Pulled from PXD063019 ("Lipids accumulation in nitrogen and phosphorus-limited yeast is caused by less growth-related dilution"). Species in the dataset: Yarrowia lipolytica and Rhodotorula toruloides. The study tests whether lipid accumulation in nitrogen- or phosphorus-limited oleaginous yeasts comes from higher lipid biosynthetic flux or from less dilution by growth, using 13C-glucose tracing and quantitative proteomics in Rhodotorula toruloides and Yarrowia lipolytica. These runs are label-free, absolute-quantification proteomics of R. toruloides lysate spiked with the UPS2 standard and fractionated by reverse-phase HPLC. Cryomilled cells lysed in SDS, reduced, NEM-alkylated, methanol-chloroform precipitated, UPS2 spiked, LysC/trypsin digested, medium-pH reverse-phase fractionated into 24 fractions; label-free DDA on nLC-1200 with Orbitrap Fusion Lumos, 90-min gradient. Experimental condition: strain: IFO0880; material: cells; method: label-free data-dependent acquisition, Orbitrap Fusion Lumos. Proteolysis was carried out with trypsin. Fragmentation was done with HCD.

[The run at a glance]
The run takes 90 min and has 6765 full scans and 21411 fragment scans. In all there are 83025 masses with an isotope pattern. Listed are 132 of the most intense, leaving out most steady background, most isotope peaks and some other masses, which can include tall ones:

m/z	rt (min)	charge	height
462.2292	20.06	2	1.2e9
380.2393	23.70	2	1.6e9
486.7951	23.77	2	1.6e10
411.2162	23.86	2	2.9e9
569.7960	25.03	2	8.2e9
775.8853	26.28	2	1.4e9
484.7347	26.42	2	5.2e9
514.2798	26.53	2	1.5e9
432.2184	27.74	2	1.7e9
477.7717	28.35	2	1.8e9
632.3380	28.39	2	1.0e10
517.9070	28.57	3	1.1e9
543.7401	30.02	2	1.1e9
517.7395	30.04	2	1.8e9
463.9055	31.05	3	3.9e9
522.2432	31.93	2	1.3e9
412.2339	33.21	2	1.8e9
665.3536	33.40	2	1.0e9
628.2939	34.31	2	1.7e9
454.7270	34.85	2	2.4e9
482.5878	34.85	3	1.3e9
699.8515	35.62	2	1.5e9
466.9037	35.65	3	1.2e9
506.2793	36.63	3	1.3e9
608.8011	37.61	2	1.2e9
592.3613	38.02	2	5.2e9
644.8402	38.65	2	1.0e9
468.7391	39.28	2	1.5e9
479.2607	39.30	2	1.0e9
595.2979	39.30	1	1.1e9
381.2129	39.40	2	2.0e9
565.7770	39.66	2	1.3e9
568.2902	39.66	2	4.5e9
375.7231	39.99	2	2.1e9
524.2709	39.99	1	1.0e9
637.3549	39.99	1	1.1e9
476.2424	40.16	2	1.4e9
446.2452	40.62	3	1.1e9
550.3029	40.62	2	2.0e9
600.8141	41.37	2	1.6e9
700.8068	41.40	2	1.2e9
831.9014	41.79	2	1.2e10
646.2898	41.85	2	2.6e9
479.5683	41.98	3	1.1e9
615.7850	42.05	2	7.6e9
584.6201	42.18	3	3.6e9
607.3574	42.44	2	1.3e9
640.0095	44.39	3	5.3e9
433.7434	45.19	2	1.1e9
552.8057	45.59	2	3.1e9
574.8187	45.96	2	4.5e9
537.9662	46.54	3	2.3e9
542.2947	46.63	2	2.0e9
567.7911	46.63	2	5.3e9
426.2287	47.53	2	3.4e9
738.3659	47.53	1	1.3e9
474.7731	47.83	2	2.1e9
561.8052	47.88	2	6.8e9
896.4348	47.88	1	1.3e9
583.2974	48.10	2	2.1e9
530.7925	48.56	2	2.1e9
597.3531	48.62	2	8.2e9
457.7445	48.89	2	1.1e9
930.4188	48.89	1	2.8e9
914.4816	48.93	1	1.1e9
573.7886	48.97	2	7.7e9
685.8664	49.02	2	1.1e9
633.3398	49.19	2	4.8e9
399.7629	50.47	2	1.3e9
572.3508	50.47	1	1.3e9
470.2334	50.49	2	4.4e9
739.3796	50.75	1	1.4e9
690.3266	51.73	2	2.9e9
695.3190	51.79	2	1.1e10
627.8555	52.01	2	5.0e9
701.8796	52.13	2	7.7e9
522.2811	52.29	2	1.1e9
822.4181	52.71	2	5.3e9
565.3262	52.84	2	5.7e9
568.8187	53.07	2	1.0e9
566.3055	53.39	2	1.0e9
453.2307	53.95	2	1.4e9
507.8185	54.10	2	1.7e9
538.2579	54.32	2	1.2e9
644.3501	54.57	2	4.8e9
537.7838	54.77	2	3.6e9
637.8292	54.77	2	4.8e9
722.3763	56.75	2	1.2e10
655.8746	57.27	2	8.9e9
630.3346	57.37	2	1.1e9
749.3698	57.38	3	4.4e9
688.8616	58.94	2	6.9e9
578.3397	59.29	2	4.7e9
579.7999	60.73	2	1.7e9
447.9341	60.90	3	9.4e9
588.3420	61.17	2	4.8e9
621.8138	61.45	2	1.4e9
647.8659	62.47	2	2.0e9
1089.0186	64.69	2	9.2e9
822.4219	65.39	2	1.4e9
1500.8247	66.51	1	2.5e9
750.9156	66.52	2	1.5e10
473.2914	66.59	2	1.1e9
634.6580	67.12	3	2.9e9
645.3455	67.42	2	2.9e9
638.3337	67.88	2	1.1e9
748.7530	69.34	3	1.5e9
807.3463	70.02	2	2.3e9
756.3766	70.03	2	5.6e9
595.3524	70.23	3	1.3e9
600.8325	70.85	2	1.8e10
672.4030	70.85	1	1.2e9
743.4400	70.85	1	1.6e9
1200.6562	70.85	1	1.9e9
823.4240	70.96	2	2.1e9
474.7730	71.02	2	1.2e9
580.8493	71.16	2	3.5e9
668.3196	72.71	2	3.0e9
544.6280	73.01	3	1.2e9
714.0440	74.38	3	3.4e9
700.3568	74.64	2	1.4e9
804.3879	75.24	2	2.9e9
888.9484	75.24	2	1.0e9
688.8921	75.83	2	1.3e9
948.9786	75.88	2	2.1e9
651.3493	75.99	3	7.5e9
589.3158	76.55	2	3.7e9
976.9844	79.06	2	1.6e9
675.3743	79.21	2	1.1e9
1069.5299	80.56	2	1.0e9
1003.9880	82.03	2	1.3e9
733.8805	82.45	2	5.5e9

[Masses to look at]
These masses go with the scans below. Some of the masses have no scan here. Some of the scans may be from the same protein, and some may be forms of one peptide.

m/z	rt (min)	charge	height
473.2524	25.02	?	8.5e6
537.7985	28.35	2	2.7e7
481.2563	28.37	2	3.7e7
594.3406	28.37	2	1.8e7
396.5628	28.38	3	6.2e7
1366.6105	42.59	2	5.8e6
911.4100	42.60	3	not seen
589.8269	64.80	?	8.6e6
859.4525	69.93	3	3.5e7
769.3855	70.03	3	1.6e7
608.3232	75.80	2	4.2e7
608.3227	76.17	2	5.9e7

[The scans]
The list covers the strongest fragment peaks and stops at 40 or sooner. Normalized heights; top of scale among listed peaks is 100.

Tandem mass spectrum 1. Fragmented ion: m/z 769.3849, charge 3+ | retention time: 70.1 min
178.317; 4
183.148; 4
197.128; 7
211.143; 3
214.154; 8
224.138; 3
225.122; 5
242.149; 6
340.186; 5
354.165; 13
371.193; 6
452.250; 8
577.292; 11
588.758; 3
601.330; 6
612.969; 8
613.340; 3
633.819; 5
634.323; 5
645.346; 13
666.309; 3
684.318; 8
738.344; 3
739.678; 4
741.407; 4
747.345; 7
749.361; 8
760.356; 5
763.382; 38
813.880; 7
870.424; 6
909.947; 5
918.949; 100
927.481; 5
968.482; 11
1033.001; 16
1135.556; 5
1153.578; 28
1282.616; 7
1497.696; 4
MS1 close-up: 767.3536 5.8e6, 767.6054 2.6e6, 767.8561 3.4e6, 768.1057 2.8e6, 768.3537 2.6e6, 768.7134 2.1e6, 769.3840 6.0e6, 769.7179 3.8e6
Assignments:
m/z 613.340: y4
m/z 741.407: y5
m/z 927.481: y6
m/z 577.292: y8^2+
m/z 1282.616: y9
m/z 1497.696: y11
m/z 749.361: y11^2+
m/z 813.880: y12^2+
m/z 870.424: y13^2+
m/z 918.949: y14^2+
m/z 968.482: y15^2+
m/z 1033.001: y16^2+
m/z 242.149: b2
m/z 371.193: b3
m/z 1153.578: b10
m/z 909.947: y14-18^2+
m/z 224.138: b2-18
m/z 225.122: b2-17
m/z 354.165: b3-17
m/z 452.250: b4-18
m/z 1135.556: b10-18
m/z 214.154: a2
m/z 763.382: prec-18^3+
m/z 183.148: int. PL-28
m/z 197.128: int. VP
m/z 211.143: int. PL
m/z 340.186: int. PLE
m/z 684.318: int. PLESQE
Proposed sequence: QLEVPLESQEPEWQFYRK
Certainty: very high, 99%
Source protein: HECT-type E3 ubiquitin transferase (FGENESH: predicted gene_6.181, A0A0K3CEP6)

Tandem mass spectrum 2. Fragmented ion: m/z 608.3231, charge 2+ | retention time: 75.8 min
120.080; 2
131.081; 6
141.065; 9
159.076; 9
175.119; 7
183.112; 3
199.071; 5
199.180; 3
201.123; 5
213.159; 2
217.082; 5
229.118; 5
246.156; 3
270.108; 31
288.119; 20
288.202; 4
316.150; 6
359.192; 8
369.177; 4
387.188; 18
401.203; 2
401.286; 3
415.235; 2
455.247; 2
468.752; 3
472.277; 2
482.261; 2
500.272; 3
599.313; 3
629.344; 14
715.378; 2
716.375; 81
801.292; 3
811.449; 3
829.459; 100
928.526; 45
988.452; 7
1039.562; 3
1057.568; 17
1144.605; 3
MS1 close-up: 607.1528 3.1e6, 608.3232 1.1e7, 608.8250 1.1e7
Assignments:
m/z 175.119: y1
m/z 288.202: y2
m/z 401.286: y3
m/z 629.344: y4
m/z 716.375: y5
m/z 829.459: y6
m/z 415.235: y6^2+
m/z 928.526: y7
m/z 1057.568: y8
m/z 1144.605: y9
m/z 159.076: b2
m/z 288.119: b3
m/z 387.188: b4
m/z 500.272: b5
m/z 811.449: y6-18
m/z 1039.562: y8-18
m/z 141.065: b2-18
m/z 270.108: b3-18
m/z 369.177: b4-18
m/z 482.261: b5-18
m/z 131.081: a2
m/z 359.192: a4
m/z 472.277: a5
m/z 599.313: prec-18^2+
m/z 183.112: int. LS-18
m/z 199.071: int. SE-18
m/z 201.123: int. LS
m/z 213.159: int. VL
m/z 217.082: int. SE
m/z 229.118: int. EV
m/z 316.150: int. SEV
Proposed sequence: ASEVLSC[Nethylmaleimide]ILR
Certainty: very high, 99%
Source protein: HECT-type E3 ubiquitin transferase (FGENESH: predicted gene_6.181, A0A0K3CEP6)

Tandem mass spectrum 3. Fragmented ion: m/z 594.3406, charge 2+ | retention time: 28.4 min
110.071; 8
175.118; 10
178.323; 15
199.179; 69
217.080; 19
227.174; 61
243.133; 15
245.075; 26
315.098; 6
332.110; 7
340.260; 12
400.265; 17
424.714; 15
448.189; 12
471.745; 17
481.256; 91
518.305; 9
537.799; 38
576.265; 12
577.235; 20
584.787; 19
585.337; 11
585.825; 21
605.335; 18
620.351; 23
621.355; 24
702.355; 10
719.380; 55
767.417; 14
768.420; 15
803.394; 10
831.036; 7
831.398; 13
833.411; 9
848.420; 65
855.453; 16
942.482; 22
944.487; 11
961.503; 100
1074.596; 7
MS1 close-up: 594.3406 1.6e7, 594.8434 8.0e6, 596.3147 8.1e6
Assignments:
m/z 518.305: y4
m/z 605.335: y5
m/z 719.380: y6
m/z 848.420: y7
m/z 424.714: y7^2+
m/z 961.503: y8
m/z 481.256: y8^2+
m/z 1074.596: y9
m/z 537.799: y9^2+
m/z 227.174: b2
m/z 340.260: b3
m/z 702.355: y6-17
m/z 831.398: y7-17
m/z 944.487: y8-17
m/z 199.179: a2
m/z 585.337: prec-18^2+
m/z 585.825: prec-17^2+
m/z 243.133: int. LE
Proposed sequence: LLLENSTNRK
Certainty: very high, 99%
Source protein: HECT-type E3 ubiquitin transferase (FGENESH: predicted gene_6.181, A0A0K3CEP6)

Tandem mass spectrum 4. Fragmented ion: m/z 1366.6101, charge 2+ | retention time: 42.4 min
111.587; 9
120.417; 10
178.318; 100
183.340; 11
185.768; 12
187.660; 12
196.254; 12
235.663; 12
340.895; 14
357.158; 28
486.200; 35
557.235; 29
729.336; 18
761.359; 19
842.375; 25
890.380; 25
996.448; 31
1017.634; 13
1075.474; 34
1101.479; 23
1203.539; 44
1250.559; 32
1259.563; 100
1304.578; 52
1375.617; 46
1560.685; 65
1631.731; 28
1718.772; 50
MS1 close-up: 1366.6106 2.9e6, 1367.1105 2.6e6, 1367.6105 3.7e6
Assignments:
m/z 761.359: y7
m/z 890.380: y8
m/z 1075.474: y10
m/z 1203.539: y12
m/z 1304.578: y13
m/z 1375.617: y14
m/z 1560.685: y16
m/z 1631.731: y17
m/z 1718.772: y18
m/z 1259.563: y26^2+
m/z 842.375: b8
m/z 1101.479: b11
m/z 1250.559: y26-18^2+
m/z 996.448: b10-18
m/z 357.158: int. PMQ
m/z 486.200: int. PMQE
m/z 557.235: int. PMQEA
Proposed sequence: DVPMQEAATASAGQATGAGQEQGSDQAR
Certainty: high, 90%
Source protein: HECT-type E3 ubiquitin transferase (FGENESH: predicted gene_6.181, A0A0K3CEP6)

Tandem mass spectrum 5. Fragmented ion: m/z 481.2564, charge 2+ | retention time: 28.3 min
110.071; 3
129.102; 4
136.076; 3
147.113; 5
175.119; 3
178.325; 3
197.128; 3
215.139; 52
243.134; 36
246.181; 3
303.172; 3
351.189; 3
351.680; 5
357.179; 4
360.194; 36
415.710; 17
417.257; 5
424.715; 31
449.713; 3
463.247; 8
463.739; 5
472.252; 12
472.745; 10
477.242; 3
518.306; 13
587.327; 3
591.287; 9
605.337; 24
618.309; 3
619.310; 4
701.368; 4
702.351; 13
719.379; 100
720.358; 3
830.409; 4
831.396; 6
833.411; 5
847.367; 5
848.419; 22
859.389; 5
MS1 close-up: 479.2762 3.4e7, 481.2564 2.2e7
Relative to scan 3, this peptide measures about 226.17 Da lighter. The two peak together, so the shorter may have broken off the longer in the ion source. Shared peaks include scan 3's y4, y5, y6, y7 and y7^2+.
Assignments:
m/z 147.113: y1
m/z 417.257: y3
m/z 518.306: y4
m/z 605.337: y5
m/z 303.172: y5^2+
m/z 719.379: y6
m/z 360.194: y6^2+
m/z 848.419: y7
m/z 424.715: y7^2+
m/z 243.134: b2
m/z 357.179: b3
m/z 129.102: y1-18
m/z 587.327: y5-18
m/z 701.368: y6-18
m/z 702.351: y6-17
m/z 351.189: y6-18^2+
m/z 351.680: y6-17^2+
m/z 830.409: y7-18
m/z 831.396: y7-17
m/z 415.710: y7-18^2+
m/z 215.139: a2
m/z 472.252: prec-18^2+
m/z 472.745: prec-17^2+
Proposed sequence: LENSTNRK
Certainty: very high, 99%
Source protein: HECT-type E3 ubiquitin transferase (FGENESH: predicted gene_6.181, A0A0K3CEP6)

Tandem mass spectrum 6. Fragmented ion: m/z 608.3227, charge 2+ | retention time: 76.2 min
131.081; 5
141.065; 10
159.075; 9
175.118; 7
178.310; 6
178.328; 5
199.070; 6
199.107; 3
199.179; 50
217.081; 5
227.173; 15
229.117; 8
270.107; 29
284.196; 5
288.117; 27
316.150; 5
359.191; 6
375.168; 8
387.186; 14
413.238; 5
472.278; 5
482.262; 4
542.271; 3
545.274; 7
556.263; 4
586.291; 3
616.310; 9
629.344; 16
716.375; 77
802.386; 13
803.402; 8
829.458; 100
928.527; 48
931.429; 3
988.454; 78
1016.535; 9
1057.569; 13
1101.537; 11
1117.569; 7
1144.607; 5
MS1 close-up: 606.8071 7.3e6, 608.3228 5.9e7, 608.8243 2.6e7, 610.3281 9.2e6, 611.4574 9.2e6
Same precursor as scan 2 and at about the same time. Shared peaks include that scan's b4, y1, y4, y5, y6, y7, y8 and y9.
Assignments:
m/z 175.118: y1
m/z 629.344: y4
m/z 716.375: y5
m/z 829.458: y6
m/z 928.527: y7
m/z 1057.569: y8
m/z 1144.607: y9
m/z 159.075: b2
m/z 288.117: b3
m/z 387.186: b4
m/z 141.065: b2-18
m/z 270.107: b3-18
m/z 482.262: b5-18
m/z 131.081: a2
m/z 359.191: a4
m/z 199.070: int. SE-18
m/z 199.179: int. IL-28
m/z 217.081: int. SE
m/z 227.173: int. IL
m/z 229.117: int. EV
m/z 316.150: int. SEV
Proposed sequence: ASEVLSC[Nethylmaleimide]ILR
Certainty: very high, 99%
Source protein: HECT-type E3 ubiquitin transferase (FGENESH: predicted gene_6.181, A0A0K3CEP6)

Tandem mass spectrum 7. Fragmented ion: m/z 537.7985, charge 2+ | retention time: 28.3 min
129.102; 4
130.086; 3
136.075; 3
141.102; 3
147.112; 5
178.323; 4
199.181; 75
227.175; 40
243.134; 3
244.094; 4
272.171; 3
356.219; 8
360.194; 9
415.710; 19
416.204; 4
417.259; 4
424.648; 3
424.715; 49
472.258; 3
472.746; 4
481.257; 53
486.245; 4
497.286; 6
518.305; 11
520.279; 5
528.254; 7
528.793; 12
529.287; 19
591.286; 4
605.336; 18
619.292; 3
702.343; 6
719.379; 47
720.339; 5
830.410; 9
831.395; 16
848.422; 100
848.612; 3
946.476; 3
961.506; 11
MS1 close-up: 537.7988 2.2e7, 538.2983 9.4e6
Against scan 3, the neutral mass is about 113.08 Da lighter. The two peak together, so the shorter may have broken off the longer in the ion source. Recurring here: that scan's b2, y4, y5, y6, y7, y7^2+, y8 and y8^2+.
Assignments:
m/z 147.112: y1
m/z 417.259: y3
m/z 518.305: y4
m/z 605.336: y5
m/z 719.379: y6
m/z 360.194: y6^2+
m/z 848.422: y7
m/z 424.715: y7^2+
m/z 961.506: y8
m/z 481.257: y8^2+
m/z 227.175: b2
m/z 356.219: b3
m/z 129.102: y1-18
m/z 130.086: y1-17
m/z 830.410: y7-18
m/z 831.395: y7-17
m/z 415.710: y7-18^2+
m/z 416.204: y7-17^2+
m/z 472.746: y8-17^2+
m/z 199.181: a2
m/z 528.793: prec-18^2+
m/z 529.287: prec-17^2+
m/z 243.134: int. LE
m/z 244.094: int. EN
Proposed sequence: LLENSTNRK
Certainty: very high, 99%
Source protein: HECT-type E3 ubiquitin transferase (FGENESH: predicted gene_6.181, A0A0K3CEP6)

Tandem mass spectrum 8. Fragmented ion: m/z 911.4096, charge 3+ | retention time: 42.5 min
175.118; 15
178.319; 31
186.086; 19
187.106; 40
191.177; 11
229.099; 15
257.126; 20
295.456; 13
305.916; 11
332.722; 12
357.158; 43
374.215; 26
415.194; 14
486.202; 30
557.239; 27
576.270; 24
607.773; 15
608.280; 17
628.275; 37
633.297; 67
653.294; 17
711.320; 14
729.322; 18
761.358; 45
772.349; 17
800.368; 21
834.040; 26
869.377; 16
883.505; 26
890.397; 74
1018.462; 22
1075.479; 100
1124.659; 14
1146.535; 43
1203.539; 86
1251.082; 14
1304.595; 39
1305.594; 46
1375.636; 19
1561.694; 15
The same neutral mass as scan 4, at another charge and at about the same time. Shared peaks include that scan's y7, y8, y10, y12, y13 and y14.
Assignments:
m/z 175.118: y1
m/z 374.215: y3
m/z 576.270: y5
m/z 633.297: y6
m/z 761.358: y7
m/z 890.397: y8
m/z 1018.462: y9
m/z 1075.479: y10
m/z 1146.535: y11
m/z 1203.539: y12
m/z 1304.595: y13
m/z 1375.636: y14
m/z 772.349: y16-17^2+
m/z 187.106: a2
m/z 186.086: int. GQ
m/z 229.099: int. PM
m/z 257.126: int. AGQ
m/z 357.158: int. PMQ
m/z 486.202: int. PMQE
m/z 557.239: int. PMQEA
m/z 628.275: int. PMQEAA
m/z 1305.594: y13 M+1
Proposed sequence: DVPMQEAATASAGQATGAGQEQGSDQAR
Certainty: high, 90%
Source protein: HECT-type E3 ubiquitin transferase (FGENESH: predicted gene_6.181, A0A0K3CEP6)

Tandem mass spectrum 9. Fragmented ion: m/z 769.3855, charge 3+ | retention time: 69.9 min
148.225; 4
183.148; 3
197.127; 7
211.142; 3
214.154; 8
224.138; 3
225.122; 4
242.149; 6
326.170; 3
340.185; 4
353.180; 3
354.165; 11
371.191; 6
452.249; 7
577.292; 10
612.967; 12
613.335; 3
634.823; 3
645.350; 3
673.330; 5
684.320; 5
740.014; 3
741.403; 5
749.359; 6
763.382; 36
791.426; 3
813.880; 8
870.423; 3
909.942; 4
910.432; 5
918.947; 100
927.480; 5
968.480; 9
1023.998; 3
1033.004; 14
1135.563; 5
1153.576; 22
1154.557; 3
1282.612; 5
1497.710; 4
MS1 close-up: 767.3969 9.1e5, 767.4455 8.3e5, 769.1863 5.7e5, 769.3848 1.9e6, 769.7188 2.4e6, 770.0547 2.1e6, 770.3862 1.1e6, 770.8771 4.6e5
Same precursor as scan 1 and at about the same time. The peaks in common include that scan's y9, y11, y11^2+, y12^2+, y13^2+, y14^2+, y15^2+ and y16^2+.
Assignments:
m/z 741.403: y5
m/z 927.480: y6
m/z 577.292: y8^2+
m/z 1282.612: y9
m/z 1497.710: y11
m/z 749.359: y11^2+
m/z 813.880: y12^2+
m/z 870.423: y13^2+
m/z 918.947: y14^2+
m/z 968.480: y15^2+
m/z 1033.004: y16^2+
m/z 242.149: b2
m/z 371.191: b3
m/z 1153.576: b10
m/z 909.942: y14-18^2+
m/z 910.432: y14-17^2+
m/z 1023.998: y16-18^2+
m/z 224.138: b2-18
m/z 225.122: b2-17
m/z 353.180: b3-18
m/z 354.165: b3-17
m/z 452.249: b4-18
m/z 791.426: b7-18
m/z 1135.563: b10-18
m/z 214.154: a2
m/z 763.382: prec-18^3+
m/z 183.148: int. PL-28
m/z 197.127: int. VP
m/z 211.142: int. PL
m/z 326.170: int. EVP
m/z 340.185: int. PLE
m/z 684.320: int. PLESQE
Proposed sequence: QLEVPLESQEPEWQFYRK
Certainty: very high, 99%
Source protein: HECT-type E3 ubiquitin transferase (FGENESH: predicted gene_6.181, A0A0K3CEP6)

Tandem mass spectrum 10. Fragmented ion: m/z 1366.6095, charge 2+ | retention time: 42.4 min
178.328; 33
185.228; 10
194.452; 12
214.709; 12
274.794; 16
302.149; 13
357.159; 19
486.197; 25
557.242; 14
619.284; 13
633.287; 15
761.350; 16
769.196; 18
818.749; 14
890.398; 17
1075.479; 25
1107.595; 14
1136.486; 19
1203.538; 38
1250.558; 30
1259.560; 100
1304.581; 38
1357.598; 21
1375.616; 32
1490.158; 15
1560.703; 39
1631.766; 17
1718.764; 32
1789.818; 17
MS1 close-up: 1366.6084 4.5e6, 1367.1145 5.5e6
Same precursor as scan 4 and at about the same time. The peaks in common include that scan's y8, y10, y12, y13, y14, y16, y18 and y26^2+.
Assignments:
m/z 633.287: y6
m/z 761.350: y7
m/z 890.398: y8
m/z 1075.479: y10
m/z 1203.538: y12
m/z 1304.581: y13
m/z 1375.616: y14
m/z 1560.703: y16
m/z 1631.766: y17
m/z 1718.764: y18
m/z 1789.818: y19
m/z 1259.560: y26^2+
m/z 1357.598: b14
m/z 1250.558: y26-18^2+
m/z 357.159: int. PMQ
m/z 557.242: int. PMQEA
Proposed sequence: DVPMQEAATASAGQATGAGQEQGSDQAR
Certainty: high, 90%
Source protein: HECT-type E3 ubiquitin transferase (FGENESH: predicted gene_6.181, A0A0K3CEP6)

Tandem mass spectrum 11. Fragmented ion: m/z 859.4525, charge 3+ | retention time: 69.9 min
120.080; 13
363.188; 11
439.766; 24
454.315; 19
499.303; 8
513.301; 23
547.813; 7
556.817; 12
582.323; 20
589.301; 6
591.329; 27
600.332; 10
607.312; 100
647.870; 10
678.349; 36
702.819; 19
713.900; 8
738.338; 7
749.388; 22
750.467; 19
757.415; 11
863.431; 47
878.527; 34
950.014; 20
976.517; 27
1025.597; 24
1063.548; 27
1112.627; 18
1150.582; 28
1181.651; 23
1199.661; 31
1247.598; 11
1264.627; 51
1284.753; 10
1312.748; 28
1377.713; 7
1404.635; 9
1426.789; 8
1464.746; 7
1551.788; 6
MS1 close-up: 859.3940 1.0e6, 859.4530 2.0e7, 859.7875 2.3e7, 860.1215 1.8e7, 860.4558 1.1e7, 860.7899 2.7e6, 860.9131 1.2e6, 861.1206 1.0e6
Assignments:
m/z 363.188: y3
m/z 607.312: y5
m/z 678.349: y6
m/z 749.388: y7
m/z 863.431: y8
m/z 976.517: y9
m/z 1063.548: y10
m/z 1150.582: y11
m/z 1264.627: y12
m/z 1377.713: y13
m/z 1464.746: y14
m/z 1551.788: y15
m/z 454.315: b4
m/z 750.467: b7
m/z 878.527: b8
m/z 439.766: b8^2+
m/z 1025.597: b9
m/z 513.301: b9^2+
m/z 1112.627: b10
m/z 556.817: b10^2+
m/z 1199.661: b11
m/z 600.332: b11^2+
m/z 1312.748: b12
m/z 1426.789: b13
m/z 713.900: b13^2+
m/z 757.415: b14^2+
m/z 950.014: b18^2+
m/z 589.301: y5-18
m/z 1247.598: y12-17
m/z 547.813: b10-18^2+
m/z 1181.651: b11-18
m/z 591.329: b11-18^2+
m/z 647.870: b12-18^2+
m/z 1284.753: a12
m/z 120.080: immonium F
Proposed sequence: LALRPAQQFSSINSSLNAAPFSEK
Certainty: very high, 99%
Source protein: HECT-type E3 ubiquitin transferase (FGENESH: predicted gene_6.181, A0A0K3CEP6)

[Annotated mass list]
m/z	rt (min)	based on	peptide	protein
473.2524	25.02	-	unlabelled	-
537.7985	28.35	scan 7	LLENSTNRK	HECT-type E3 ubiquitin transferase (A0A0K3CEP6)
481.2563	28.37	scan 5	LENSTNRK	HECT-type E3 ubiquitin transferase (A0A0K3CEP6)
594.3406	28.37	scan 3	LLLENSTNRK	HECT-type E3 ubiquitin transferase (A0A0K3CEP6)
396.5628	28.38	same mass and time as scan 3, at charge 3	LLLENSTNRK	HECT-type E3 ubiquitin transferase (A0A0K3CEP6)
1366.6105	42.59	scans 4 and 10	DVPMQEAATASAGQATGAGQEQGSDQAR	HECT-type E3 ubiquitin transferase (A0A0K3CEP6)
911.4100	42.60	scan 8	DVPMQEAATASAGQATGAGQEQGSDQAR	HECT-type E3 ubiquitin transferase (A0A0K3CEP6)
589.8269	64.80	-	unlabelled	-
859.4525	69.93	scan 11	LALRPAQQFSSINSSLNAAPFSEK	HECT-type E3 ubiquitin transferase (A0A0K3CEP6)
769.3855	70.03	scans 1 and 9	QLEVPLESQEPEWQFYRK	HECT-type E3 ubiquitin transferase (A0A0K3CEP6)
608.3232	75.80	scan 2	ASEVLSC[Nethylmaleimide]ILR	HECT-type E3 ubiquitin transferase (A0A0K3CEP6)
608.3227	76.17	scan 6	ASEVLSC[Nethylmaleimide]ILR	HECT-type E3 ubiquitin transferase (A0A0K3CEP6)

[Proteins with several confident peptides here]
- Scans 1, 2, 3, 4, 5, 6, 7, 8, 9, 10 and 11: 7 peptides of HECT-type E3 ubiquitin transferase (FGENESH: predicted gene_6.181, A0A0K3CEP6). These scans cover residues 103-112, 138-161, 187-204, 766-793 and 885-894 of its 3819 residues.